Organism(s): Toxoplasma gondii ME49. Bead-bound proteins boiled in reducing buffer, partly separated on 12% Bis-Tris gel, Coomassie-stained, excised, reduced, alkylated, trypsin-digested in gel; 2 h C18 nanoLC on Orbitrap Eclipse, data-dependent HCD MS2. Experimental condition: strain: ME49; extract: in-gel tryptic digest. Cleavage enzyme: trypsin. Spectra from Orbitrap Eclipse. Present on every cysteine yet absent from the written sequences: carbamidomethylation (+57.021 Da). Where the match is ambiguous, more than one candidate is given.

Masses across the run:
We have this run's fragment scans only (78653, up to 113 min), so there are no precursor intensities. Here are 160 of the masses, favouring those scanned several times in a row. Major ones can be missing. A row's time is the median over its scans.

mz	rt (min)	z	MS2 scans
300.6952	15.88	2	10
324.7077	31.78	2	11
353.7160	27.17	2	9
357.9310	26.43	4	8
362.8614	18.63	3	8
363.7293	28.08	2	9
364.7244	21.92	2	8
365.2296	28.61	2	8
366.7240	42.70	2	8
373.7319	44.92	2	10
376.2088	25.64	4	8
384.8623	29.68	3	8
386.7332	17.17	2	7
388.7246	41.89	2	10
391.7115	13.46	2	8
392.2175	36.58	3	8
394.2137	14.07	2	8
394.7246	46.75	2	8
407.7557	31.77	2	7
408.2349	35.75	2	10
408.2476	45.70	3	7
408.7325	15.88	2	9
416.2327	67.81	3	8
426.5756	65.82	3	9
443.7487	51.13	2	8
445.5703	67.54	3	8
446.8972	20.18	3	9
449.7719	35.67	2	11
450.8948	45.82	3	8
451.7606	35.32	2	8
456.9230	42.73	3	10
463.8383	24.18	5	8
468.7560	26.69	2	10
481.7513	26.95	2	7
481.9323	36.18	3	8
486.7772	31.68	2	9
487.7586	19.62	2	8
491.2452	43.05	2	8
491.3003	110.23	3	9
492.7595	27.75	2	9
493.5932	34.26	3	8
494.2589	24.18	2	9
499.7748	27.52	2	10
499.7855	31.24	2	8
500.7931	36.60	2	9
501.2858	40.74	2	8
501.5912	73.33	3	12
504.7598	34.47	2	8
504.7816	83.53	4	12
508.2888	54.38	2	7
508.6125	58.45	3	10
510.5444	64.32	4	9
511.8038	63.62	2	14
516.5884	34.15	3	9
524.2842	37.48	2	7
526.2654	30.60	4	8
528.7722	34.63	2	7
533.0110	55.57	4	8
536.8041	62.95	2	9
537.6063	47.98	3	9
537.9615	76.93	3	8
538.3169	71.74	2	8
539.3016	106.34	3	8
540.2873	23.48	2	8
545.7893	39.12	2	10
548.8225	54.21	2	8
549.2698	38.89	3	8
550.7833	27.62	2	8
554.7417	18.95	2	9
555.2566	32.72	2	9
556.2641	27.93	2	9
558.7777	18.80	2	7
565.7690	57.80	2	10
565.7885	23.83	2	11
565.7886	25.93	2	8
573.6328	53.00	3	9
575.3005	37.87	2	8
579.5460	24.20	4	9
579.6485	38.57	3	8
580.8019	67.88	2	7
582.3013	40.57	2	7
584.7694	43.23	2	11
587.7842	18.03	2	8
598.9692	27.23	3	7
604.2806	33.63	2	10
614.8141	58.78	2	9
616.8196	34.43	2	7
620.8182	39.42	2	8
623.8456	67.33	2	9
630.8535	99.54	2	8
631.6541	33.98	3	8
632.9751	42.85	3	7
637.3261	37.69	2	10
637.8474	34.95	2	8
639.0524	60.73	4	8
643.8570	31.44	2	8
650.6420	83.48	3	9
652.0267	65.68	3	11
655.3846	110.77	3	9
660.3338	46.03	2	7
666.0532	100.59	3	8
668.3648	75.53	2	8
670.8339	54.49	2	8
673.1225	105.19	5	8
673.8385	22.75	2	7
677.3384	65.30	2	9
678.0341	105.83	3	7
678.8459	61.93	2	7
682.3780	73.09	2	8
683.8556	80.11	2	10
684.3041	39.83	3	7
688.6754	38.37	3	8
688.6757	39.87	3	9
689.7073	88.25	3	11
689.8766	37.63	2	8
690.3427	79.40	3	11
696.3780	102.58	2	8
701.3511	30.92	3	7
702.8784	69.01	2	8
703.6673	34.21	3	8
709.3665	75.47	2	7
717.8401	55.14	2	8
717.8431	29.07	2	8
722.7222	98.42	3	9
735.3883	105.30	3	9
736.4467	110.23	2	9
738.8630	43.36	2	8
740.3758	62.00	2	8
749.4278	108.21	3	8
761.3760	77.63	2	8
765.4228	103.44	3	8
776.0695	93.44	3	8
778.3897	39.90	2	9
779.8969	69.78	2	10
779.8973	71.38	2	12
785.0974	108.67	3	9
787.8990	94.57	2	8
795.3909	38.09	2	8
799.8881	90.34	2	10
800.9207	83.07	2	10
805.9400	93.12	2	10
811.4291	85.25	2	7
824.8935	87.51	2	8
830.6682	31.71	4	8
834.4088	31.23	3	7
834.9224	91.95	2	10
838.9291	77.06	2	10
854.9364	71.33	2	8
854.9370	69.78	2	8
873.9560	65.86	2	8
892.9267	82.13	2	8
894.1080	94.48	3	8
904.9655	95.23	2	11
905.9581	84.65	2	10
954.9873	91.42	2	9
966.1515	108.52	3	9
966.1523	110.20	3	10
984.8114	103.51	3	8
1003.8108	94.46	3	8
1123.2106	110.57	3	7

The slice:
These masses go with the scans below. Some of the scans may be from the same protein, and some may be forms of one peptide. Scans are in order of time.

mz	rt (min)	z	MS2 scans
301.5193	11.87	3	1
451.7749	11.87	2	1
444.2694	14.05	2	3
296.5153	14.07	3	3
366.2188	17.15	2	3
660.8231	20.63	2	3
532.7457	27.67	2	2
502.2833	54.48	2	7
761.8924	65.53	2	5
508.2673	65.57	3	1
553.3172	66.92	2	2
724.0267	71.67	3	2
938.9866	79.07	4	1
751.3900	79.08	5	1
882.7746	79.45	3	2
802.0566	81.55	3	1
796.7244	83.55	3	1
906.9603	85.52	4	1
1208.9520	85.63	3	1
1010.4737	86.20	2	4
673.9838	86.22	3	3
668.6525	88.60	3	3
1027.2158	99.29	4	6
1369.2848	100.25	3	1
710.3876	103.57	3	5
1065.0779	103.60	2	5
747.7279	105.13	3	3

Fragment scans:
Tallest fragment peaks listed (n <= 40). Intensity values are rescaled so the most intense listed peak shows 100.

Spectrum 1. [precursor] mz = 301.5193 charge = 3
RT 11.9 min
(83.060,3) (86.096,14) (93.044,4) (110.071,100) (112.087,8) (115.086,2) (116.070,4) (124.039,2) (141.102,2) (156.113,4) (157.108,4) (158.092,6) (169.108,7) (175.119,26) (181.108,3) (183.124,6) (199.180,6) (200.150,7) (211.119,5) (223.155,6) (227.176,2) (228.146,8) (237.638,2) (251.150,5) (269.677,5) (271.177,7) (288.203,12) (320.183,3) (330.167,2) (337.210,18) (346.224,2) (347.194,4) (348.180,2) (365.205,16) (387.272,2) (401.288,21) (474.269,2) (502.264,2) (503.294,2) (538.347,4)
Matched peaks: imm(L/I) = 86.096; imm(H) = 110.071; imm(R-NH3) = 112.087; y1-H2O = 157.108; y1-NH3 = 158.092; y1 = 175.119; internal-LL-CO = 199.180; a2 = 200.150; b2-NH3 = 211.119; internal-HL-CO = 223.155; internal-LL = 227.176; b2 = 228.146; internal-HL = 251.150; y4 2+ = 269.677; y2-NH3 = 271.177; y2 = 288.203; a3 = 337.210; b3-H2O = 347.194; b3-NH3 = 348.180; b3 = 365.205; y3 = 401.288; a4 = 474.269; b4 = 502.264; y4 = 538.347
Leading candidate: RAHHLLR
Match probability: 99%
Source protein: Tryptophan--tRNA ligase, cytoplasmic (TGME49_288360, A0A125YPR4)

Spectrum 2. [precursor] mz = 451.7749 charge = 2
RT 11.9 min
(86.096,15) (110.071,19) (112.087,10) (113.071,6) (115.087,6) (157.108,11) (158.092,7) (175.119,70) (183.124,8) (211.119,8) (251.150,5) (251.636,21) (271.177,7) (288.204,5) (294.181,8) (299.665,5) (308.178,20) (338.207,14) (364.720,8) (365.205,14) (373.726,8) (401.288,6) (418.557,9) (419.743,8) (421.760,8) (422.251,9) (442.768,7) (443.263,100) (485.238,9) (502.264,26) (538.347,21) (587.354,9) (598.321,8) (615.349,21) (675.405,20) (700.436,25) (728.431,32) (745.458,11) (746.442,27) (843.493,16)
Same neutral mass as scan 1, in a different charge state and at about the same time. Shared peaks include scan 1's b3, b4, y1, y2, y3 and y4.
Matched peaks: imm(L/I) = 86.096; imm(H) = 110.071; imm(R-NH3) = 112.087; y1-H2O = 157.108; y1-NH3 = 158.092; y1 = 175.119; b2-NH3 = 211.119; internal-HL = 251.150; b4 2+ = 251.636; y2-NH3 = 271.177; y2 = 288.204; b5-NH3 2+ = 299.665; b5 2+ = 308.178; y5 2+ = 338.207; b6 2+ = 364.720; b3 = 365.205; y6 2+ = 373.726; y3 = 401.288; prec-H2O 2+ = 442.768; prec-NH3 2+ = 443.263; b4-NH3 = 485.238; b4 = 502.264; y4 = 538.347; a5 = 587.354; b5-NH3 = 598.321; b5 = 615.349; y5 = 675.405; a6 = 700.436; b6 = 728.431; y6 = 746.442
Leading candidate: RAHHLLR
Match probability: 99%
Source protein: Tryptophan--tRNA ligase, cytoplasmic (TGME49_288360, A0A125YPR4)

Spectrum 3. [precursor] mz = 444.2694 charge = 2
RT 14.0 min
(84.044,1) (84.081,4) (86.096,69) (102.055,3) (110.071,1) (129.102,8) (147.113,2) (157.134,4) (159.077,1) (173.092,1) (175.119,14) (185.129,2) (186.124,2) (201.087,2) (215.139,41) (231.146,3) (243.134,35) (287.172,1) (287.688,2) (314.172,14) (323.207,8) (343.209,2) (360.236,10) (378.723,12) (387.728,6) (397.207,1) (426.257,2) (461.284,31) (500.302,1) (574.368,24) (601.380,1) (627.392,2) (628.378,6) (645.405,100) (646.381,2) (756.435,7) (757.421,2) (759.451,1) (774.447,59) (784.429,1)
Matched peaks: imm(E-H2O) = 84.044; imm(K-NH3) = 84.081; imm(L/I) = 86.096; imm(E) = 102.055; internal-AL-CO = 157.134; internal-TG = 159.077; internal-EA-CO = 173.092; y1 = 175.119; internal-AL = 185.129; internal-GK = 186.124; internal-EA = 201.087; a2 = 215.139; y4 2+ = 231.146; b2 = 243.134; internal-TGK = 287.172; y5 2+ = 287.688; b3 = 314.172; y6 2+ = 323.207; y3-NH3 = 343.209; y3 = 360.236; y7-H2O 2+ = 378.723; y7 2+ = 387.728; y4 = 461.284; y5 = 574.368; y6-H2O = 627.392; y6-NH3 = 628.378; y6 = 645.405; y7-H2O = 756.435; y7-NH3 = 757.421; y7 = 774.447
Leading candidate: IEALTGKR
Match probability: 99%
Source protein: Tryptophan--tRNA ligase, cytoplasmic (TGME49_288360, A0A125YPR4)

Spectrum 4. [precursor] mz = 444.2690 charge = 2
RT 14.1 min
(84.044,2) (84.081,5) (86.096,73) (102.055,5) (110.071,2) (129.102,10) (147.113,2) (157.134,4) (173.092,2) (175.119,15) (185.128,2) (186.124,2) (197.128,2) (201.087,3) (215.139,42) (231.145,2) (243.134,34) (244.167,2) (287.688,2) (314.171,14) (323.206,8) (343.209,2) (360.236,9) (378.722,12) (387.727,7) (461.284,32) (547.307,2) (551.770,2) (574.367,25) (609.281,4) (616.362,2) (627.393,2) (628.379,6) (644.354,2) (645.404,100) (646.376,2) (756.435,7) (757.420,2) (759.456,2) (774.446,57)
The same precursor as scan 3 and at about the same time. Shared peaks include that scan's y4, y4 2+, y5, y5 2+, y6, y6 2+, y7 and y7 2+.
Matched peaks: imm(E-H2O) = 84.044; imm(K-NH3) = 84.081; imm(L/I) = 86.096; imm(E) = 102.055; internal-AL-CO = 157.134; internal-EA-CO = 173.092; y1 = 175.119; internal-AL = 185.128; internal-GK = 186.124; internal-EA = 201.087; a2 = 215.139; y4 2+ = 231.145; b2 = 243.134; y5 2+ = 287.688; b3 = 314.171; y6 2+ = 323.206; y3-NH3 = 343.209; y3 = 360.236; y7-H2O 2+ = 378.722; y7 2+ = 387.727; y4 = 461.284; y5 = 574.367; y6-H2O = 627.393; y6-NH3 = 628.379; y6 = 645.404; y7-H2O = 756.435; y7-NH3 = 757.420; y7 = 774.446
Leading candidate: IEALTGKR
Match probability: 99%
Source protein: Tryptophan--tRNA ligase, cytoplasmic (TGME49_288360, A0A125YPR4)

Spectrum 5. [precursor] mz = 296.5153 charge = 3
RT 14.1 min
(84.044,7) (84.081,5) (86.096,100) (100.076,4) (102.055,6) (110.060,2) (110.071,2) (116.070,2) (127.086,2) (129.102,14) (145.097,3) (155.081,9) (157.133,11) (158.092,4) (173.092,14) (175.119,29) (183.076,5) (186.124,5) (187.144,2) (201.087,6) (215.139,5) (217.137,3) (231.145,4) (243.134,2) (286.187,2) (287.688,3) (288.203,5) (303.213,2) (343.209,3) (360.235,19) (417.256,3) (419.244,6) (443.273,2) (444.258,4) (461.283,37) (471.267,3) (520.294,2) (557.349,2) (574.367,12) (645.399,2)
Same neutral mass as scan 3, at another charge and at about the same time. Recurring here: that scan's b2, y1, y3, y4, y4 2+, y5, y5 2+ and y6.
Matched peaks: imm(E-H2O) = 84.044; imm(K-NH3) = 84.081; imm(L/I) = 86.096; imm(E) = 102.055; y1-NH3 = 158.092; internal-EA-CO = 173.092; y1 = 175.119; internal-EA-H2O = 183.076; internal-GK = 186.124; internal-EA = 201.087; a2 = 215.139; y4 2+ = 231.145; b2 = 243.134; y2-NH3 = 286.187; y5 2+ = 287.688; y2 = 303.213; y3-NH3 = 343.209; y3 = 360.235; y4-H2O = 443.273; y4-NH3 = 444.258; y4 = 461.283; y5 = 574.367; y6 = 645.399
Leading candidate: IEALTGKR
Match probability: 99%
Source protein: Tryptophan--tRNA ligase, cytoplasmic (TGME49_288360, A0A125YPR4)

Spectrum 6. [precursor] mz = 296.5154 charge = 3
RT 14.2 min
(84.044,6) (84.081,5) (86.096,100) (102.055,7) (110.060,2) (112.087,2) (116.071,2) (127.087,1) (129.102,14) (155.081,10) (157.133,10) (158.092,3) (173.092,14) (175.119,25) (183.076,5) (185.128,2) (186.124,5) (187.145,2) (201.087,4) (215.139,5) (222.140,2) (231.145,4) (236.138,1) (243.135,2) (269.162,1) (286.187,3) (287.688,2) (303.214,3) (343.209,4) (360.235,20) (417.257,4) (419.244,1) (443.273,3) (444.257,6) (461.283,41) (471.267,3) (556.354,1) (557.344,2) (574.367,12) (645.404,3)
The same neutral mass as scan 3, at another charge and at about the same time. Shared peaks include scan 3's b2, y1, y3, y4, y4 2+, y5, y5 2+ and y6.
Matched peaks: imm(E-H2O) = 84.044; imm(K-NH3) = 84.081; imm(L/I) = 86.096; imm(E) = 102.055; imm(R-NH3) = 112.087; internal-AL-CO = 157.133; y1-NH3 = 158.092; internal-EA-CO = 173.092; y1 = 175.119; internal-EA-H2O = 183.076; internal-AL = 185.128; internal-GK = 186.124; internal-EA = 201.087; a2 = 215.139; y4-H2O 2+ = 222.140; y4 2+ = 231.145; b2 = 243.135; y2-NH3 = 286.187; y5 2+ = 287.688; y2 = 303.214; y3-NH3 = 343.209; y3 = 360.235; y4-H2O = 443.273; y4-NH3 = 444.257; y4 = 461.283; y5-H2O = 556.354; y5-NH3 = 557.344; y5 = 574.367; y6 = 645.404
Leading candidate: IEALTGKR
Match probability: 99%
Source protein: Tryptophan--tRNA ligase, cytoplasmic (TGME49_288360, A0A125YPR4)

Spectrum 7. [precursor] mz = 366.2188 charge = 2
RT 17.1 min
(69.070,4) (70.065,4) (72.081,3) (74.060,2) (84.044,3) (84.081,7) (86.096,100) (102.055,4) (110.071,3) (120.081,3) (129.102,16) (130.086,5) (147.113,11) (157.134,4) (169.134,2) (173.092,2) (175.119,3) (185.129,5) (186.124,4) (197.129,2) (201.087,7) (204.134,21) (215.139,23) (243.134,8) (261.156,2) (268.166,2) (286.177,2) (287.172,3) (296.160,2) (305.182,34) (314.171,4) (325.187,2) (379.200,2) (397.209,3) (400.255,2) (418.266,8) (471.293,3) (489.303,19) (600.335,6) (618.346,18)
Relative to scan 4, the neutral mass is about 156.10 Da lighter. Shared peaks include that scan's b2 and b3. Moved by the same mass: scan 4's y3 to 204.134 (y2 here), y4 to 305.182 (y3 here), y5 to 418.266 (y4 here), y6 to 489.303 (y5 here), y7 to 618.346 (y6 here).
Matched peaks: imm(T) = 74.060; imm(E-H2O) = 84.044; imm(K-NH3) = 84.081; imm(L/I) = 86.096; imm(E) = 102.055; y1-H2O = 129.102; y1-NH3 = 130.086; y1 = 147.113; internal-AL-CO = 157.134; internal-EA-CO = 173.092; internal-AL = 185.129; y2-H2O = 186.124; internal-EA = 201.087; y2 = 204.134; a2 = 215.139; b2 = 243.134; a3 = 286.177; y3-H2O = 287.172; b3-H2O = 296.160; y3 = 305.182; b3 = 314.171; y4-H2O = 400.255; y4 = 418.266; y5-H2O = 471.293; y5 = 489.303; y6-H2O = 600.335; y6 = 618.346
Leading candidate: IEALTGK
Match probability: 99%
Source protein: Tryptophan--tRNA ligase, cytoplasmic (TGME49_288360, A0A125YPR4)

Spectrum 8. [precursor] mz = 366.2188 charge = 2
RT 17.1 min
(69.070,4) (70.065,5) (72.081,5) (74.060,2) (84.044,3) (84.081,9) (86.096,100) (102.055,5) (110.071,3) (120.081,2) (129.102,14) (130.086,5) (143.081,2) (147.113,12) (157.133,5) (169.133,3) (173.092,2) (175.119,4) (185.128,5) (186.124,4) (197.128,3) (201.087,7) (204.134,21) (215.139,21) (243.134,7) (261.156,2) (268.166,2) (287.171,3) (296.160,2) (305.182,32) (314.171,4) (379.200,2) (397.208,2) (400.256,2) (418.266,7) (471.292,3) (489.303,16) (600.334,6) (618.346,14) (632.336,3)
Same precursor as scan 7 and at about the same time. Recurring here: that scan's b2, b3, y1, y2, y3, y4, y5 and y6.
Matched peaks: imm(T) = 74.060; imm(E-H2O) = 84.044; imm(K-NH3) = 84.081; imm(L/I) = 86.096; imm(E) = 102.055; y1-H2O = 129.102; y1-NH3 = 130.086; y1 = 147.113; internal-AL-CO = 157.133; internal-EA-CO = 173.092; internal-AL = 185.128; y2-H2O = 186.124; internal-EA = 201.087; y2 = 204.134; a2 = 215.139; b2 = 243.134; y3-H2O = 287.171; b3-H2O = 296.160; y3 = 305.182; b3 = 314.171; y4-H2O = 400.256; y4 = 418.266; y5-H2O = 471.292; y5 = 489.303; y6-H2O = 600.334; y6 = 618.346
Leading candidate: IEALTGK
Match probability: 99%
Source protein: Tryptophan--tRNA ligase, cytoplasmic (TGME49_288360, A0A125YPR4)

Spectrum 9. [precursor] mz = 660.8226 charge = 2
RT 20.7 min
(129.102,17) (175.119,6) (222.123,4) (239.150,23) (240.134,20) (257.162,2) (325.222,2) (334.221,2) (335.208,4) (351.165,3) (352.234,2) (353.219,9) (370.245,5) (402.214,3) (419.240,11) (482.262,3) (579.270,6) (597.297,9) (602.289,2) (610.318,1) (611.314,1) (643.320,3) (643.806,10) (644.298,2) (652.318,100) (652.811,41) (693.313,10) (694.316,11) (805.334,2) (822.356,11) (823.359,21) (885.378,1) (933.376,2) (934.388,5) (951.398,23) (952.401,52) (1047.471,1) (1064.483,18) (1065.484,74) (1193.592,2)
Matched peaks: y1 = 175.119; b2-H2O = 239.150; b2-NH3 = 240.134; b2 = 257.162; b3-H2O = 352.234; b3-NH3 = 353.219; b3 = 370.245; y3-NH3 = 402.214; y3 = 419.240; b4-NH3 = 482.262; y4 = 579.270; b5-H2O = 610.318; y5 = 693.313; y6-NH3 = 805.334; y6 = 822.356; b7-NH3 = 885.378; y7 = 951.398; y8 = 1064.483
Leading candidate: QKIEENCPFR
Match probability: 99%
Source protein: Tryptophan--tRNA ligase, cytoplasmic (TGME49_288360, A0A125YPR4)

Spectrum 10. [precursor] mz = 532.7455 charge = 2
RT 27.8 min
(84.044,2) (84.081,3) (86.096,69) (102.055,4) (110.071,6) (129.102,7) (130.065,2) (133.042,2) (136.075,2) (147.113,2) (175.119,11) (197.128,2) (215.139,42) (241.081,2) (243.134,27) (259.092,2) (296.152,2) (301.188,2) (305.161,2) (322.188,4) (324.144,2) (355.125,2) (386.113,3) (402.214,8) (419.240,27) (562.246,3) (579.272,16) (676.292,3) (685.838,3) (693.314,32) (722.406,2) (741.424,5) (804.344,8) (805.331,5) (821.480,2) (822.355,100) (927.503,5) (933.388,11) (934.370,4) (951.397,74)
Against scan 9, the neutral mass is about 256.15 Da lighter. The peaks in common include scan 9's y1, y3, y4, y5, y6 and y7.
Matched peaks: imm(E-H2O) = 84.044; imm(L/I) = 86.096; imm(E) = 102.055; imm(C(cam)) = 133.042; y1 = 175.119; a2 = 215.139; internal-EE-H2O = 241.081; b2 = 243.134; internal-EE = 259.092; y2-NH3 = 305.161; y2 = 322.188; y3-NH3 = 402.214; y3 = 419.240; y4-NH3 = 562.246; y4 = 579.272; y5-NH3 = 676.292; y5 = 693.314; y6-H2O = 804.344; y6-NH3 = 805.331; y6 = 822.355; y7-H2O = 933.388; y7-NH3 = 934.370; y7 = 951.397
Leading candidate: IEENCPFR
Match probability: 99%
Source protein: Tryptophan--tRNA ligase, cytoplasmic (TGME49_288360, A0A125YPR4)

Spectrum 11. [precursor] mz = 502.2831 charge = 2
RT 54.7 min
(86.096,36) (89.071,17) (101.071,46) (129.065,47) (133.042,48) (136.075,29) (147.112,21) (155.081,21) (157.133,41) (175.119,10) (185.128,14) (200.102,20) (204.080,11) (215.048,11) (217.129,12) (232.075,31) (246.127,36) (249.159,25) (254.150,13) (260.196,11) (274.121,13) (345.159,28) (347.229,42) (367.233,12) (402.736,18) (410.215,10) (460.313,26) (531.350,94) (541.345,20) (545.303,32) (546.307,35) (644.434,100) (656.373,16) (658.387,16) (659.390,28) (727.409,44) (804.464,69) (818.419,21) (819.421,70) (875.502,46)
Matched peaks: imm(L/I) = 86.096; a2 = 101.071; b2 = 129.065; imm(C(cam)) = 133.042; y1 = 147.112; internal-IA-CO = 157.133; internal-IA = 185.128; b3 = 200.102; internal-AC-CO = 204.080; internal-AC = 232.075; internal-CI-CO = 246.127; y2 = 260.196; internal-CI = 274.121; internal-ACI = 345.159; y3 = 347.229; y7 2+ = 402.736; y4 = 460.313; y5 = 531.350; y6 = 644.434; y7 = 804.464; y8 = 875.502
Leading candidate: GAACIALSLK
Match probability: 99%
Source protein: Tryptophan--tRNA ligase, cytoplasmic (TGME49_288360, A0A125YPR4)

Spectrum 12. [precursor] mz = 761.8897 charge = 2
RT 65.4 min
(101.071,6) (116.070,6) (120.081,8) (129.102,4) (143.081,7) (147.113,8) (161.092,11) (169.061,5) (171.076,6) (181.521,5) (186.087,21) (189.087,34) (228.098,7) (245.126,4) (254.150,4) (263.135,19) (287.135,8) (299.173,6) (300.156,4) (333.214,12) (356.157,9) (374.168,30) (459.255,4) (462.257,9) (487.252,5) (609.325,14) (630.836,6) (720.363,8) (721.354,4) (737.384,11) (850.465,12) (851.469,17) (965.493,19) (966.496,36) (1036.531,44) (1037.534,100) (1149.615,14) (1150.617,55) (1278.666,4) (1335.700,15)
Matched peaks: imm(Q) = 101.071; imm(F) = 120.081; y1-H2O = 129.102; y1 = 147.113; a2 = 161.092; b2-H2O = 171.076; internal-GQ = 186.087; b2 = 189.087; b3-H2O = 228.098; internal-TGQ = 287.135; internal-GQI = 299.173; internal-IAD = 300.156; y3 = 333.214; b4-H2O = 356.157; b4 = 374.168; a5 = 459.255; y4 = 462.257; b5 = 487.252; y5 = 609.325; y6-NH3 = 720.363; y6 = 737.384; y7 = 850.465; y8 = 965.493; y9 = 1036.531; y10 = 1149.615
Leading candidate: STGQIADIQFESVK
Match probability: 99%
Source protein: Tryptophan--tRNA ligase, cytoplasmic (TGME49_288360, A0A125YPR4)

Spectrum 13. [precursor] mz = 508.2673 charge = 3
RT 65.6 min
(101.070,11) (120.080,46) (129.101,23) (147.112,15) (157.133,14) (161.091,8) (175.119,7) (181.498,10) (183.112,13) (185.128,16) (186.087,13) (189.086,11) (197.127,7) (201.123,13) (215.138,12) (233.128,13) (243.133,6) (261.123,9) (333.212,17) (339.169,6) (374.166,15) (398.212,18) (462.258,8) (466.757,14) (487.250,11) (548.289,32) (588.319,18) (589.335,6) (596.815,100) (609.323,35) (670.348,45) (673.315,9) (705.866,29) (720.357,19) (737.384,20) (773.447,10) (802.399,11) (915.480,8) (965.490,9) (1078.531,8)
Same neutral mass as scan 12, in a different charge state and at about the same time. Recurring here: that scan's b4, b5, y1, y3, y4, y5, y6 and y8.
Matched peaks: imm(Q) = 101.070; imm(F) = 120.080; y1-H2O = 129.101; y1 = 147.112; a2 = 161.091; b2 = 189.086; y3 = 333.212; b4 = 374.166; y4 = 462.258; b5 = 487.250; y5 = 609.323; b7 = 673.315; y6-NH3 = 720.357; y6 = 737.384; y8 = 965.490
Leading candidate: STGQIADIQFESVK
Match probability: 90%
Source protein: Tryptophan--tRNA ligase, cytoplasmic (TGME49_288360, A0A125YPR4)

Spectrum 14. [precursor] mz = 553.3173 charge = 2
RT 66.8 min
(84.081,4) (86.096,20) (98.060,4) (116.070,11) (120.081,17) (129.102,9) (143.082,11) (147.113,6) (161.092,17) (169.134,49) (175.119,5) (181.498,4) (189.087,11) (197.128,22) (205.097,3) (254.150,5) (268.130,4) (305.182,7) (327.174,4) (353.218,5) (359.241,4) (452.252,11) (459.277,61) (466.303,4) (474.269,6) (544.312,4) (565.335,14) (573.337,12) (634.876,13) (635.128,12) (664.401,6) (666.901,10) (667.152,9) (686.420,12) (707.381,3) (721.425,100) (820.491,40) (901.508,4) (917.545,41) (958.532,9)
Matched peaks: imm(K-NH3) = 84.081; imm(L/I) = 86.096; imm(F) = 120.081; y1-H2O = 129.102; y1 = 147.113; a2 = 161.092; internal-PV-CO = 169.134; b2 = 189.087; internal-PV = 197.128; internal-PVG = 254.150; b3-H2O = 268.130; y3 = 305.182; internal-PVGV = 353.218; y4 = 452.252; y9 2+ = 459.277; internal-PVGVL = 466.303; prec-H2O 2+ = 544.312; y5 = 565.335; y6 = 664.401; y7 = 721.425; y8 = 820.491; y9 = 917.545
Leading candidate: STPVGVLFSAK
Match probability: 99%
Source protein: Tryptophan--tRNA ligase, cytoplasmic (TGME49_288360, A0A125YPR4)
Apparently also in the isolation window: FGSQIVDALR, charge 2, m/z 553.30; its peaks: y1 = 175.119; b2 = 205.097; y3 = 359.241; y4 = 474.269; y5 = 573.337; y6 = 686.420; y8 = 901.508; y9 = 958.532

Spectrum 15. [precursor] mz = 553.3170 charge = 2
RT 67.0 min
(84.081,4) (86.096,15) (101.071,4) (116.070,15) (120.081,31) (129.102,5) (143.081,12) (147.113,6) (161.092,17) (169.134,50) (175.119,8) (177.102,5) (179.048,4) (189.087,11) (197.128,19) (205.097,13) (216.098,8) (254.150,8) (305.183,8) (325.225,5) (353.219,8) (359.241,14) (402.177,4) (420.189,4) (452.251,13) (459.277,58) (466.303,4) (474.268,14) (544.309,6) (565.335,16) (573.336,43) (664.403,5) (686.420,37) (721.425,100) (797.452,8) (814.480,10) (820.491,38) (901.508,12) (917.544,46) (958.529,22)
Same precursor as scan 14 and at about the same time. Recurring here: that scan's y3, y4, y5, y6, y7, y8, y9 and y9 2+.
Matched peaks: imm(K-NH3) = 84.081; imm(L/I) = 86.096; imm(F) = 120.081; y1-H2O = 129.102; y1 = 147.113; a2 = 161.092; internal-PV-CO = 169.134; b2 = 189.087; internal-PV = 197.128; internal-PVG = 254.150; y3 = 305.183; internal-PVGV = 353.219; y4 = 452.251; y9 2+ = 459.277; internal-PVGVL = 466.303; prec-H2O 2+ = 544.309; y5 = 565.335; y6 = 664.403; y7 = 721.425; y8 = 820.491; y9 = 917.544
Leading candidate: STPVGVLFSAK
Match probability: 99%
Source protein: Tryptophan--tRNA ligase, cytoplasmic (TGME49_288360, A0A125YPR4)
Apparently also in the isolation window: FGSQIVDALR, charge 2, m/z 553.30; its peaks: y1 = 175.119; b2 = 205.097; y3 = 359.241; b4 = 420.189; y4 = 474.268; y5 = 573.336; y6 = 686.420; y7 = 814.480; y8 = 901.508; y9 = 958.529

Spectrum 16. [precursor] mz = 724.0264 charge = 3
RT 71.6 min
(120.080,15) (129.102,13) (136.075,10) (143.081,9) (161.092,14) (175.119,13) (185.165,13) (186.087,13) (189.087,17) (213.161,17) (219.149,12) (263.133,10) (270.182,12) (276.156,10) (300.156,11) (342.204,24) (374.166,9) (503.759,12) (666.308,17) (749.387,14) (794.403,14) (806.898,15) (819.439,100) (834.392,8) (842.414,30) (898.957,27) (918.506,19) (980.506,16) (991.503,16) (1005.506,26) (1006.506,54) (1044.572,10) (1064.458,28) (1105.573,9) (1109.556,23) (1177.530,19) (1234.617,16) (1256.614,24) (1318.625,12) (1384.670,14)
Against scan 13, this peptide measures about 647.28 Da heavier. Shared peaks include that scan's b2 and b4. Moved by the same mass: scan 13's y1 to 794.403 (y6 here), y3 to 980.506 (y8 here), y4 to 1109.556 (y9 here), y5 to 1256.614 (y10 here), y6 to 1384.670 (y11 here).
Matched peaks: imm(F) = 120.080; y1-H2O = 129.102; a2 = 161.092; b2 = 189.087; y2 = 276.156; internal-IAD = 300.156; b4 = 374.166; y5 = 666.308; y12 2+ = 749.387; y6 = 794.403; y13 2+ = 806.898; y14 2+ = 842.414; y15 2+ = 898.957; y8 = 980.506; y17 2+ = 991.503; y9 = 1109.556; y10 = 1256.614; y11 = 1384.670
Leading candidate: STGQIADIQFESVKFNEEK
Match probability: 99%
Source protein: Tryptophan--tRNA ligase, cytoplasmic (TGME49_288360, A0A125YPR4)

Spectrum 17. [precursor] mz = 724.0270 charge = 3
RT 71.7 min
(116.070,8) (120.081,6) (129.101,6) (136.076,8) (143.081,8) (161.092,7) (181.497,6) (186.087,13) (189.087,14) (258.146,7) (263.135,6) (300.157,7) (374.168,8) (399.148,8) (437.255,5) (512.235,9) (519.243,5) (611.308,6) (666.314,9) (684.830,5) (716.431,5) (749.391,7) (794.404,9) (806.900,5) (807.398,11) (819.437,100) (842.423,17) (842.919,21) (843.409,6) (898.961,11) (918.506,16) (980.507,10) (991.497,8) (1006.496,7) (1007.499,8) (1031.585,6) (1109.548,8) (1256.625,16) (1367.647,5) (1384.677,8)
The same precursor as scan 16 and at about the same time. Shared peaks include scan 16's y9, y10, y11, y12 2+, y13 2+, y14 2+, y15 2+ and y17 2+.
Matched peaks: imm(F) = 120.081; y1-H2O = 129.101; a2 = 161.092; b2 = 189.087; y2-H2O = 258.146; internal-IAD = 300.157; b4 = 374.168; y4 = 519.243; y5 = 666.314; y12 2+ = 749.391; y6 = 794.404; y13 2+ = 806.900; y14 2+ = 842.423; y14 2+ 13C = 842.919; y15 2+ = 898.961; y8 = 980.507; y17 2+ = 991.497; y9 = 1109.548; y10 = 1256.625; y11-NH3 = 1367.647; y11 = 1384.677
Leading candidate: STGQIADIQFESVKFNEEK
Match probability: 99%
Source protein: Tryptophan--tRNA ligase, cytoplasmic (TGME49_288360, A0A125YPR4)

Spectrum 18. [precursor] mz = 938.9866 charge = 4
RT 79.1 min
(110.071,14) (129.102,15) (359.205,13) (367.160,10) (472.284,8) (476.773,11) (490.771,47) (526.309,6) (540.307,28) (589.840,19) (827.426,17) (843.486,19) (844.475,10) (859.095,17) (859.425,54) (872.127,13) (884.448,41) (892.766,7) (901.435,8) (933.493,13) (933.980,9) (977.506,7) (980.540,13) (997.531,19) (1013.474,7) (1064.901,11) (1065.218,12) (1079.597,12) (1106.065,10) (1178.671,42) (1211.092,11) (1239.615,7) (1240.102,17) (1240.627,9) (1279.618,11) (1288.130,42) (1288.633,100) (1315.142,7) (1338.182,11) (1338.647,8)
Matched peaks: imm(H) = 110.071; y3 = 359.205; internal-PGPD = 367.160; y4 = 472.284; b8 2+ = 490.771; b9 2+ = 540.307; b10 2+ = 589.840; y7 = 827.426; b7 = 843.486; y24 3+ = 859.095; y8 = 884.448; b8 = 980.540; y9 = 997.531; b9 = 1079.597; b10 = 1178.671; y22 2+ = 1211.092; y23 2+ = 1239.615; y24-NH3 2+ = 1279.618; y24 2+ = 1288.130; y24 2+ 13C = 1288.633
Leading candidate: KQLCLSLHVVPGPDEQSPALAEEEKLGPEEIPSR
Match probability: 90%
Source protein: Tryptophan--tRNA ligase, cytoplasmic (TGME49_288360, A0A125YPR4)

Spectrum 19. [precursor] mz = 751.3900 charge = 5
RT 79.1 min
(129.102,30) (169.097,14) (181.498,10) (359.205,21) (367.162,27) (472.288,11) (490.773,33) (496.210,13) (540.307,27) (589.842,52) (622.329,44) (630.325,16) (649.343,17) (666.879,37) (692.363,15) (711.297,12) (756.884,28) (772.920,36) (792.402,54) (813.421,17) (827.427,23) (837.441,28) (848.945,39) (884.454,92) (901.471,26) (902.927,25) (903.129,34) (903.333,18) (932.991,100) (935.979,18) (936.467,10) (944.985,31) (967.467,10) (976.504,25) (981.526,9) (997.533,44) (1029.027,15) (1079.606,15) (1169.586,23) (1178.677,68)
The same neutral mass as scan 18, in a different charge state and at about the same time. Recurring here: that scan's b9 2+, b10, b10 2+, y3, y4, y7, y8 and y9.
Matched peaks: internal-PA = 169.097; y3 = 359.205; internal-PGPD = 367.162; y4 = 472.288; b8 2+ = 490.773; internal-PGPDE = 496.210; b9 2+ = 540.307; b10 2+ = 589.842; y17 3+ = 622.329; b17 3+ = 630.325; b12 2+ = 666.879; y12 2+ = 692.363; y13 2+ = 756.884; b14 2+ = 772.920; y14 2+ = 792.402; y7 = 827.427; b15 2+ = 837.441; y15 2+ = 848.945; y8 = 884.454; b16 2+ = 901.471; y17 2+ = 932.991; b17-H2O 2+ = 935.979; b17-NH3 2+ = 936.467; b17 2+ = 944.985; y18 2+ = 976.504; y9 = 997.533; b19 2+ = 1029.027; b9 = 1079.606; b10 = 1178.677
Leading candidate: KQLCLSLHVVPGPDEQSPALAEEEKLGPEEIPSR
Match probability: 99%
Source protein: Tryptophan--tRNA ligase, cytoplasmic (TGME49_288360, A0A125YPR4)

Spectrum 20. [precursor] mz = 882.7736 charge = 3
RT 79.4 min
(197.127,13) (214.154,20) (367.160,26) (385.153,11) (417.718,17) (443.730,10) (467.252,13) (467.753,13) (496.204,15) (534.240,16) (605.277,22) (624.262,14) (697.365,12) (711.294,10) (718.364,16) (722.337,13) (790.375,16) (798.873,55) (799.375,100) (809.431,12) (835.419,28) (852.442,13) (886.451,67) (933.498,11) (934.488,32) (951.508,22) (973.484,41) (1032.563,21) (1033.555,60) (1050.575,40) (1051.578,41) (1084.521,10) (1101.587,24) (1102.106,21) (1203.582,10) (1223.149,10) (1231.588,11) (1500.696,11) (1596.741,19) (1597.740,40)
Matched peaks: internal-VP = 197.127; a2 = 214.154; internal-PGPD = 367.160; b3-NH3 = 385.153; b7-H2O 2+ = 417.718; y8 2+ = 443.730; b8-H2O 2+ = 467.252; b8-H2O 2+ 13C = 467.753; internal-PGPDE = 496.204; y4 = 534.240; y5 = 605.277; internal-PGPDEQ = 624.262; b6-H2O = 697.365; y6 = 718.364; y15 2+ = 798.873; y15 2+ 13C = 799.375; b7-NH3 = 835.419; b7 = 852.442; y8 = 886.451; b8-H2O = 933.498; b8-NH3 = 934.488; b8 = 951.508; y9 = 973.484; b9-H2O = 1032.563; b9-NH3 = 1033.555; b9 = 1050.575; b9 13C = 1051.578; y10-NH3 = 1084.521; y15 = 1596.741
Leading candidate: QLCLSLHVVPGPDEQSPALAEEEK
Match probability: 90%
Source protein: Tryptophan--tRNA ligase, cytoplasmic (TGME49_288360, A0A125YPR4)

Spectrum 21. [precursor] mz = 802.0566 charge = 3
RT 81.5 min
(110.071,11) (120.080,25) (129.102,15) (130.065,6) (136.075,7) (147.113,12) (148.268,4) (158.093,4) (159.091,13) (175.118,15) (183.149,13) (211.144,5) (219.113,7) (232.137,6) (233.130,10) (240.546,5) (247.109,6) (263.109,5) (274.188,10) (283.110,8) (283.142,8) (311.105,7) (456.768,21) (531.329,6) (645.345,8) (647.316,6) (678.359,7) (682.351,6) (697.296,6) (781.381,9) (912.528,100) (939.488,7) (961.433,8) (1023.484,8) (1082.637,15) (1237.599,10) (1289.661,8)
Matched peaks: imm(F) = 120.080; imm(Y) = 136.075; y1-NH3 = 158.093; y1 = 175.118; internal-IP-CO = 183.149; internal-IP = 211.144; b2-CH4SO = 247.109; y2 = 274.188; a2 = 283.110; internal-PAN = 283.142; b2 = 311.105; y8 2+ = 456.768; y4 = 531.329; y8 = 912.528; y10 = 1082.637
Leading candidate: M[+15.9949]YQESYLDEFGIPANVKEVR
Match probability: 90%
Source protein: Tryptophan--tRNA ligase, cytoplasmic (TGME49_288360, A0A125YPR4)

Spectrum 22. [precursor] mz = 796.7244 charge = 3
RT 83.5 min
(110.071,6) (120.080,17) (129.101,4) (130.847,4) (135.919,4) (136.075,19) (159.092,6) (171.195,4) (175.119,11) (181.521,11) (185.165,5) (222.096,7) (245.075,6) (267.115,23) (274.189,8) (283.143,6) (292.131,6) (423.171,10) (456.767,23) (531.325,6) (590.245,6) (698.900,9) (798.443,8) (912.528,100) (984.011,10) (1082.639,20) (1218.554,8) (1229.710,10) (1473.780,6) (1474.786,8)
Against scan 21, this peptide measures about 16.00 Da lighter. Recurring here: that scan's y1, y2, y4, y8, y8 2+ and y10.
Matched peaks: imm(F) = 120.080; imm(Y) = 136.075; y1 = 175.119; a2 = 267.115; y2 = 274.189; internal-PAN = 283.143; internal-YQ = 292.131; b3 = 423.171; y8 2+ = 456.767; y4 = 531.325; y7-NH3 = 798.443; y8 = 912.528; y10 = 1082.639; y11 = 1229.710; y13 = 1473.780; y13 13C = 1474.786
Leading candidate: MYQESYLDEFGIPANVKEVR
Match probability: 90%
Source protein: Tryptophan--tRNA ligase, cytoplasmic (TGME49_288360, A0A125YPR4)

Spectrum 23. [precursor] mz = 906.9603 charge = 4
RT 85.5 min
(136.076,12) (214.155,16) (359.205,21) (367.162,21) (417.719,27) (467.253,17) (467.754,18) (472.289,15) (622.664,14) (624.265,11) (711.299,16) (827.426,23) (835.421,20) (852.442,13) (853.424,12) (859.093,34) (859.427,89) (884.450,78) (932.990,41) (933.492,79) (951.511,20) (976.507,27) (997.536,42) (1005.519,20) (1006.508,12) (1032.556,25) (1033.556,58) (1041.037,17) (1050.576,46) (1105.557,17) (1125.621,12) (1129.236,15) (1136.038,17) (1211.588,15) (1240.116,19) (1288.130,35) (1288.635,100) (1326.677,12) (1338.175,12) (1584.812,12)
Compared with scan 19, this peptide measures about 128.10 Da lighter. The peaks in common include scan 19's y3, y4, y7, y8, y9, y17 2+ and y18 2+. Moved by the same mass: that scan's b9 to 951.511 (b8 here), b10 to 1050.576 (b9 here).
Matched peaks: a2 = 214.155; y3 = 359.205; internal-PGPD = 367.162; b7-H2O 2+ = 417.719; b8-H2O 2+ = 467.253; b8-H2O 2+ 13C = 467.754; y4 = 472.289; internal-PGPDEQ = 624.265; y7 = 827.426; b7-NH3 = 835.421; b7 = 852.442; y24 3+ = 859.093; y24 3+ 13C = 859.427; y8 = 884.450; y17 2+ = 932.990; b8-H2O = 933.492; b8 = 951.511; y18 2+ = 976.507; y9 = 997.536; b9-NH3 = 1033.556; b9 = 1050.576; y10 = 1125.621; y24 2+ = 1288.130; y24 2+ 13C = 1288.635
Leading candidate: QLCLSLHVVPGPDEQSPALAEEEKLGPEEIPSR
Match probability: 90%
Source protein: Tryptophan--tRNA ligase, cytoplasmic (TGME49_288360, A0A125YPR4)

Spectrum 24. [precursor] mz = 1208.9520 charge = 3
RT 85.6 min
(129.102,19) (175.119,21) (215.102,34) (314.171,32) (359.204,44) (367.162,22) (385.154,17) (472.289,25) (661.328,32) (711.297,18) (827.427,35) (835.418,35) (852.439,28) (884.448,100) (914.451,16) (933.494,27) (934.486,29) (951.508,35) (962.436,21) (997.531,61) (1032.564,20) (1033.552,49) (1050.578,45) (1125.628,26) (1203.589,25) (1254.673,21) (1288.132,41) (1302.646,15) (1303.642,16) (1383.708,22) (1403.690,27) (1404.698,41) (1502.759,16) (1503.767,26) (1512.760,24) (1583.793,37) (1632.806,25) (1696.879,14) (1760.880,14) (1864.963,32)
The same neutral mass as scan 23, at another charge and at about the same time. Recurring here: scan 23's b9, y3, y4, y7, y8, y9, y10 and y24 2+.
Matched peaks: y1 = 175.119; internal-LAE = 314.171; y3 = 359.204; internal-PGPD = 367.162; b3-NH3 = 385.154; y4 = 472.289; y7 = 827.427; b7-NH3 = 835.418; b7 = 852.439; y8 = 884.448; b8-H2O = 933.494; b8-NH3 = 934.486; b8 = 951.508; y9 = 997.531; b9-H2O = 1032.564; b9-NH3 = 1033.552; b9 = 1050.578; y10 = 1125.628; y11 = 1254.673; y24 2+ = 1288.132; y12 = 1383.708; y13 = 1512.760; y14 = 1583.793; y15 = 1696.879; b16 = 1760.880; y17 = 1864.963
Leading candidate: QLCLSLHVVPGPDEQSPALAEEEKLGPEEIPSR
Match probability: 99%
Source protein: Tryptophan--tRNA ligase, cytoplasmic (TGME49_288360, A0A125YPR4)

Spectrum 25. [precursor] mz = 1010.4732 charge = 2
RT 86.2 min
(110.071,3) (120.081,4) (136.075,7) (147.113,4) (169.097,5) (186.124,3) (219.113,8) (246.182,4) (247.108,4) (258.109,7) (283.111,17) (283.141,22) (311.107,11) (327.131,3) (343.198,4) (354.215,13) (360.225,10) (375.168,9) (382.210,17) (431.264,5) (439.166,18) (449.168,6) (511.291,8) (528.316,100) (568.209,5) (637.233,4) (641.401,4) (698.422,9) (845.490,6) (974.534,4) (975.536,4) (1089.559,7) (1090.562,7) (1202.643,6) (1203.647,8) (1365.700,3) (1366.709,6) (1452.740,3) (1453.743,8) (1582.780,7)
Relative to scan 21, this peptide measures about 384.22 Da lighter. The peaks in common include scan 21's b2. Shifted by that mass: that scan's y4 to 147.113 (y1 here), y8 to 528.316 (y5 here), y10 to 698.422 (y7 here).
Matched peaks: imm(F) = 120.081; imm(Y) = 136.075; y1 = 147.113; internal-PA = 169.097; y2 = 246.182; b2-CH4SO = 247.108; internal-QE = 258.109; a2 = 283.111; internal-PAN = 283.141; b2 = 311.107; y3-NH3 = 343.198; y3 = 360.225; b3-CH4SO = 375.168; internal-PANV = 382.210; y4 = 431.264; b3 = 439.166; internal-DEFG = 449.168; y5-NH3 = 511.291; y5 = 528.316; b4 = 568.209; b5-H2O = 637.233; y6 = 641.401; y7 = 698.422; y8 = 845.490; y9 = 974.534; y9 13C = 975.536; y10 = 1089.559; y10 13C = 1090.562; y11 = 1202.643; y11 13C = 1203.647; y12 = 1365.700; y13 = 1452.740
Leading candidate: M[+15.9949]YQESYLDEFGIPANVK
Match probability: 99%
Source protein: Tryptophan--tRNA ligase, cytoplasmic (TGME49_288360, A0A125YPR4)

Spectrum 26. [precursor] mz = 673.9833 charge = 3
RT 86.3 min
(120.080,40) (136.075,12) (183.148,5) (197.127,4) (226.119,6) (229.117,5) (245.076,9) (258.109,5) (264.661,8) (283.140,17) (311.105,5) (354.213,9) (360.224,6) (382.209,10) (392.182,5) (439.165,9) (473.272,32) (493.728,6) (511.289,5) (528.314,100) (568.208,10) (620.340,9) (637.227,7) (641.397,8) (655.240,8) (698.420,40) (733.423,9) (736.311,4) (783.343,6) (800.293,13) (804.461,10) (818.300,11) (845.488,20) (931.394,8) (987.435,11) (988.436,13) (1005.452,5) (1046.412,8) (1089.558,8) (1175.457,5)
The same neutral mass as scan 25, in a different charge state and at about the same time. Recurring here: that scan's b3, b4, y3, y5, y6, y7, y8 and y10.
Matched peaks: imm(F) = 120.080; imm(Y) = 136.075; internal-LD = 229.117; internal-DE = 245.076; internal-QE = 258.109; y5 2+ = 264.661; internal-PAN = 283.140; b2 = 311.105; y3 = 360.224; internal-PANV = 382.209; internal-YLD = 392.182; b3 = 439.165; y5-NH3 = 511.289; y5 = 528.314; b4 = 568.208; b5-H2O = 637.227; y6 = 641.397; b5 = 655.240; y7 = 698.420; b6-H2O = 800.293; b6 = 818.300; y8 = 845.488; b7 = 931.394; b8 = 1046.412; y10 = 1089.558; b9 = 1175.457
Leading candidate: M[+15.9949]YQESYLDEFGIPANVK
Match probability: 99%
Source protein: Tryptophan--tRNA ligase, cytoplasmic (TGME49_288360, A0A125YPR4)
Apparently also in the isolation window: QLGYHSNFGPLALFPQTK, charge 3, m/z 673.35; its peaks: y4 = 473.272; y5 = 620.340; y6 = 733.423; y7 = 804.461

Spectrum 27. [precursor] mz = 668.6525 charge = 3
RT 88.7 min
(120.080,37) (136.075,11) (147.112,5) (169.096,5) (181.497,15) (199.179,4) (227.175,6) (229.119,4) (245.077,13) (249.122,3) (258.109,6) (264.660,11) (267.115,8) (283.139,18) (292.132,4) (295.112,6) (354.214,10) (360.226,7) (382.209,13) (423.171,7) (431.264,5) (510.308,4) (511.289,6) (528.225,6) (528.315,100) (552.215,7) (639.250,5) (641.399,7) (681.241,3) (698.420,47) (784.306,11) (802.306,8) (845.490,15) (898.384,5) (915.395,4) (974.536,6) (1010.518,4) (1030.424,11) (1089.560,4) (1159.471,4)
Against scan 26, the neutral mass is about 15.99 Da lighter. The peaks in common include scan 26's y3, y5, y5 2+, y6, y7, y8 and y10. Shifted by that mass: scan 26's b2 to 295.112, b3 to 423.171, b4 to 552.215, b5 to 639.250, b6 to 802.306.
Matched peaks: imm(F) = 120.080; imm(Y) = 136.075; y1 = 147.112; internal-PA = 169.096; internal-LD = 229.119; internal-DE = 245.077; internal-QE = 258.109; y5 2+ = 264.660; a2 = 267.115; internal-PAN = 283.139; internal-YQ = 292.132; b2 = 295.112; y3 = 360.226; internal-PANV = 382.209; b3 = 423.171; y4 = 431.264; y5-NH3 = 511.289; y5 = 528.315; b4 = 552.215; b5 = 639.250; y6 = 641.399; y7 = 698.420; b6-H2O = 784.306; b6 = 802.306; y8 = 845.490; b7 = 915.395; y9 = 974.536; b8 = 1030.424; y10 = 1089.560; b9 = 1159.471
Leading candidate: MYQESYLDEFGIPANVK
Match probability: 99%
Source protein: Tryptophan--tRNA ligase, cytoplasmic (TGME49_288360, A0A125YPR4)

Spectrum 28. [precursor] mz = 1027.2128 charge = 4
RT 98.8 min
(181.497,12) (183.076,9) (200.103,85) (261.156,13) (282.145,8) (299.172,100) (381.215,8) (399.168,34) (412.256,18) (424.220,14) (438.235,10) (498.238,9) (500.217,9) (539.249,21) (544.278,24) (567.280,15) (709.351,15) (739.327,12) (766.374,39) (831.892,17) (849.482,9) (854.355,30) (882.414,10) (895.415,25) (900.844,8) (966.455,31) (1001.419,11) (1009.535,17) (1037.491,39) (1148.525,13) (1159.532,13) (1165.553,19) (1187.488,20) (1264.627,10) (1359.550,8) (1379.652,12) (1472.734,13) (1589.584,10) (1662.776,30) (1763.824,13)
Matched peaks: b2-NH3 = 183.076; b2 = 200.103; y2 = 261.156; b3-NH3 = 282.145; b3 = 299.172; internal-PWD = 399.168; b4 = 412.256; y3 = 424.220; internal-PPSGV = 438.235; internal-PWDV = 498.238; internal-TPWD = 500.217; y4 = 539.249; internal-PPSGVE = 567.280; y6 = 709.351; y7 = 766.374; y15 2+ = 831.892; b9 = 849.482; y16 2+ = 882.414; y8 = 895.415; y9 = 966.455; y10 = 1037.491; y11-NH3 = 1148.525; y21-H2O 2+ = 1159.532; y11 = 1165.553; y12 = 1264.627; y13 = 1379.652; y15 = 1662.776; y16 = 1763.824
Leading candidate: AQVLPPSGVEGDDFGEGDDDQTITPWDVQAAEGGIDYNK
Match probability: 90%
Source protein: Tryptophan--tRNA ligase, cytoplasmic (TGME49_288360, A0A125YPR4)

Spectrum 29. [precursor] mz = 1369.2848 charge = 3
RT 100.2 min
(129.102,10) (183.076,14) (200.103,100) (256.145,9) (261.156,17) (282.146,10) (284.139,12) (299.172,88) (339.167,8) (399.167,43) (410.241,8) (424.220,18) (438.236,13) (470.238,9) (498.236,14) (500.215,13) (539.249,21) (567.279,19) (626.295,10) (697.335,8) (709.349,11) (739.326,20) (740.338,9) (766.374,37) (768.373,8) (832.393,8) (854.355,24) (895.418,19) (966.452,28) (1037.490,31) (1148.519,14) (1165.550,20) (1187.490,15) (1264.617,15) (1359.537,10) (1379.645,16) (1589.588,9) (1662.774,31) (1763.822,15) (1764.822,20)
Same neutral mass as scan 28, at another charge. Shared peaks include scan 28's y8, y9, y10, y11, y12, y13, y15 and y16.
Matched peaks: y1-H2O = 129.102; b2-NH3 = 183.076; b2 = 200.103; internal-PW-CO = 256.145; y2 = 261.156; b3-NH3 = 282.146; internal-PW = 284.139; b3 = 299.172; internal-PPSG = 339.167; internal-PWD = 399.167; y3 = 424.220; internal-PPSGV = 438.236; internal-PWDV = 498.236; internal-TPWD = 500.215; y4 = 539.249; internal-PPSGVE = 567.279; internal-PWDVQ = 626.295; internal-PWDVQA = 697.335; y6 = 709.349; y7 = 766.374; y8 = 895.418; y9 = 966.452; y10 = 1037.490; y11-NH3 = 1148.519; y11 = 1165.550; y12 = 1264.617; y13 = 1379.645; y15 = 1662.774; y16 = 1763.822; y16 13C = 1764.822
Leading candidate: AQVLPPSGVEGDDFGEGDDDQTITPWDVQAAEGGIDYNK
Match probability: 90%
Source protein: Tryptophan--tRNA ligase, cytoplasmic (TGME49_288360, A0A125YPR4)

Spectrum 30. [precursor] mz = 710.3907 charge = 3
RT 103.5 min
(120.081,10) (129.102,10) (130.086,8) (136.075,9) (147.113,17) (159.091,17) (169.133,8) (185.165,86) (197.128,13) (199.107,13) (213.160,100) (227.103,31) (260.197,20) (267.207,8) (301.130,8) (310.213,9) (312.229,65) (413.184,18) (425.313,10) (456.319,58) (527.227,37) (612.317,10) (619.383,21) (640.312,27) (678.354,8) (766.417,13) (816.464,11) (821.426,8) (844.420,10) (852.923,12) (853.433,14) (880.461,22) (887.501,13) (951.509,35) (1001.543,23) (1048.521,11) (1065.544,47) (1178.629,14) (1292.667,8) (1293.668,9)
Matched peaks: y1-H2O = 129.102; y1-NH3 = 130.086; imm(Y) = 136.075; y1 = 147.113; imm(W) = 159.091; internal-PV-CO = 169.133; a2 = 185.165; internal-PV = 197.128; internal-PE-CO = 199.107; b2 = 213.160; internal-PE = 227.103; y2 = 260.197; internal-WN = 301.130; internal-VLP = 310.213; b3 = 312.229; internal-PEW = 413.184; b4 = 425.313; y4 = 456.319; internal-PEWN = 527.227; y5 = 619.383; internal-PEWNI = 640.312; y6 = 766.417; y7-CH4SO = 816.464; y14-NH3 2+ = 844.420; y14 2+ = 852.923; y7 = 880.461; y8-CH4SO = 887.501; y9-CH4SO = 1001.543; y9-NH3 = 1048.521; y9 = 1065.544; y10 = 1178.629; y11 = 1292.667; y11 13C = 1293.668
Leading candidate: LVVLPEWNINANM[+15.9949]YPVLK
Match probability: 99%
Source protein: Tryptophan--tRNA ligase, cytoplasmic (TGME49_288360, A0A125YPR4)

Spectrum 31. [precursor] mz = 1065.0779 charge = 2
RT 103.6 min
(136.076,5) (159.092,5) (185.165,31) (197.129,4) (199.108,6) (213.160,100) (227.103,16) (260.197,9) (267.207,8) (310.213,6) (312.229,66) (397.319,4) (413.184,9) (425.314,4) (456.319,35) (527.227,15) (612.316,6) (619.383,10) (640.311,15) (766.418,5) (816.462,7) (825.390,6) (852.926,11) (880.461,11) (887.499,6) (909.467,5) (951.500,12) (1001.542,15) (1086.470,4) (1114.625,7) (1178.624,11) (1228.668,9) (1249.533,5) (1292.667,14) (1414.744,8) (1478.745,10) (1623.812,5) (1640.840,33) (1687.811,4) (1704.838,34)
The same neutral mass as scan 30, in a different charge state and at about the same time. Recurring here: scan 30's y2, y4, y5, y6, y7, y10, y11 and y14 2+.
Matched peaks: imm(Y) = 136.076; imm(W) = 159.092; a2 = 185.165; internal-PV = 197.129; internal-PE-CO = 199.108; b2 = 213.160; internal-PE = 227.103; y2 = 260.197; internal-VLP = 310.213; b3 = 312.229; a4 = 397.319; internal-PEW = 413.184; b4 = 425.314; y4 = 456.319; internal-PEWN = 527.227; y5 = 619.383; internal-PEWNI = 640.311; y6 = 766.418; y7-CH4SO = 816.462; y14 2+ = 852.926; y7 = 880.461; y8-CH4SO = 887.499; y15 2+ = 909.467; y8 = 951.500; y9-CH4SO = 1001.542; y10-CH4SO = 1114.625; y10 = 1178.624; y11-CH4SO = 1228.668; y11 = 1292.667; y12-CH4SO = 1414.744; y12 = 1478.745; y14-CH4SO = 1640.840; y14-NH3 = 1687.811; y14 = 1704.838
Leading candidate: LVVLPEWNINANM[+15.9949]YPVLK
Match probability: 99%
Source protein: Tryptophan--tRNA ligase, cytoplasmic (TGME49_288360, A0A125YPR4)

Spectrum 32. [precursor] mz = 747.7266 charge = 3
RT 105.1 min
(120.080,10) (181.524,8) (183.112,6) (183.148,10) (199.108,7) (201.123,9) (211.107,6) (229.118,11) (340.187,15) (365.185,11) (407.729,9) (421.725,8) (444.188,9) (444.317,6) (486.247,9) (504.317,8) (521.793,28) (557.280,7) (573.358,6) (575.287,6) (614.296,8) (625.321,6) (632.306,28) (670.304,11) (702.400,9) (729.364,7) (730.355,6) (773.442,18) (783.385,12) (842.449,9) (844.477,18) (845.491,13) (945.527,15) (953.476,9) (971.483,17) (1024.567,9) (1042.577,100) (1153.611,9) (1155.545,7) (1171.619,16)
Matched peaks: internal-SI-H2O = 183.112; internal-PT = 199.108; internal-SI = 201.123; internal-EV-H2O = 211.107; internal-EV = 229.118; internal-PIE = 340.187; b4-H2O = 444.188; y4 = 444.317; y10 2+ = 521.793; b5-H2O = 557.280; y5 = 573.358; b5 = 575.287; b6-H2O = 614.296; b6 = 632.306; y6 = 702.400; b7 = 729.364; y7 = 773.442; b8 = 842.449; y8 = 844.477; y9 = 945.527; b9-H2O = 953.476; b9 = 971.483; y10-H2O = 1024.567; y10 = 1042.577; y11-H2O = 1153.611; y11 = 1171.619
Leading candidate: CSITLGPIEVEPTAAEEALLK
Match probability: 99%
Source protein: Tryptophan--tRNA ligase, cytoplasmic (TGME49_288360, A0A125YPR4)

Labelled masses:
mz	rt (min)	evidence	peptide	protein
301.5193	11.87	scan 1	RAHHLLR	Tryptophan--tRNA ligase, cytoplasmic (A0A125YPR4)
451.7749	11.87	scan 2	RAHHLLR	Tryptophan--tRNA ligase, cytoplasmic (A0A125YPR4)
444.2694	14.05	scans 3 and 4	IEALTGKR	Tryptophan--tRNA ligase, cytoplasmic (A0A125YPR4)
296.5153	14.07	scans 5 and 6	IEALTGKR	Tryptophan--tRNA ligase, cytoplasmic (A0A125YPR4)
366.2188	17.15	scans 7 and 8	IEALTGK	Tryptophan--tRNA ligase, cytoplasmic (A0A125YPR4)
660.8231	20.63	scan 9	QKIEENCPFR	Tryptophan--tRNA ligase, cytoplasmic (A0A125YPR4)
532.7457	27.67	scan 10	IEENCPFR	Tryptophan--tRNA ligase, cytoplasmic (A0A125YPR4)
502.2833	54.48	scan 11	GAACIALSLK	Tryptophan--tRNA ligase, cytoplasmic (A0A125YPR4)
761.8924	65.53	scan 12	STGQIADIQFESVK	Tryptophan--tRNA ligase, cytoplasmic (A0A125YPR4)
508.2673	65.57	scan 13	STGQIADIQFESVK	Tryptophan--tRNA ligase, cytoplasmic (A0A125YPR4)
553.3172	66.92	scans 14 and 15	STPVGVLFSAK	Tryptophan--tRNA ligase, cytoplasmic (A0A125YPR4)
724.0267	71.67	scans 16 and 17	STGQIADIQFESVKFNEEK	Tryptophan--tRNA ligase, cytoplasmic (A0A125YPR4)
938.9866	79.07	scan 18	KQLCLSLHVVPGPDEQSPALAEEEKLGPEEIPSR	Tryptophan--tRNA ligase, cytoplasmic (A0A125YPR4)
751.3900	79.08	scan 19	KQLCLSLHVVPGPDEQSPALAEEEKLGPEEIPSR	Tryptophan--tRNA ligase, cytoplasmic (A0A125YPR4)
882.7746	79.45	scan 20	QLCLSLHVVPGPDEQSPALAEEEK	Tryptophan--tRNA ligase, cytoplasmic (A0A125YPR4)
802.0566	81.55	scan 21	M[+15.9949]YQESYLDEFGIPANVKEVR	Tryptophan--tRNA ligase, cytoplasmic (A0A125YPR4)
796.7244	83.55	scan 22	MYQESYLDEFGIPANVKEVR	Tryptophan--tRNA ligase, cytoplasmic (A0A125YPR4)
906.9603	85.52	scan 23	QLCLSLHVVPGPDEQSPALAEEEKLGPEEIPSR	Tryptophan--tRNA ligase, cytoplasmic (A0A125YPR4)
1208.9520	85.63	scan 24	QLCLSLHVVPGPDEQSPALAEEEKLGPEEIPSR	Tryptophan--tRNA ligase, cytoplasmic (A0A125YPR4)
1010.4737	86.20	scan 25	M[+15.9949]YQESYLDEFGIPANVK	Tryptophan--tRNA ligase, cytoplasmic (A0A125YPR4)
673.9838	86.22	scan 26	M[+15.9949]YQESYLDEFGIPANVK	Tryptophan--tRNA ligase, cytoplasmic (A0A125YPR4)
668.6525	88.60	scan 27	MYQESYLDEFGIPANVK	Tryptophan--tRNA ligase, cytoplasmic (A0A125YPR4)
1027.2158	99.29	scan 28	AQVLPPSGVEGDDFGEGDDDQTITPWDVQAAEGGIDYNK	Tryptophan--tRNA ligase, cytoplasmic (A0A125YPR4)
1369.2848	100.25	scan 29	AQVLPPSGVEGDDFGEGDDDQTITPWDVQAAEGGIDYNK	Tryptophan--tRNA ligase, cytoplasmic (A0A125YPR4)
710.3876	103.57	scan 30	LVVLPEWNINANM[+15.9949]YPVLK	Tryptophan--tRNA ligase, cytoplasmic (A0A125YPR4)
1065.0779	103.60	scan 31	LVVLPEWNINANM[+15.9949]YPVLK	Tryptophan--tRNA ligase, cytoplasmic (A0A125YPR4)
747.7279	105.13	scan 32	CSITLGPIEVEPTAAEEALLK	Tryptophan--tRNA ligase, cytoplasmic (A0A125YPR4)

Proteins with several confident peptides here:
- Scans 1, 2, 3, 4, 5, 6, 7, 8, 9, 10, 11, 12, 13, 14, 15, 16, 17, 18, 19, 20, 21, 22, 23, 24, 25, 26, 27, 28, 29, 30, 31 and 32: 17 peptides of Tryptophan--tRNA ligase, cytoplasmic (TGME49_288360, A0A125YPR4). These scans cover residues 73-83, 100-109, 125-145, 150-159, 171-300 and 318-331 of its 689 residues.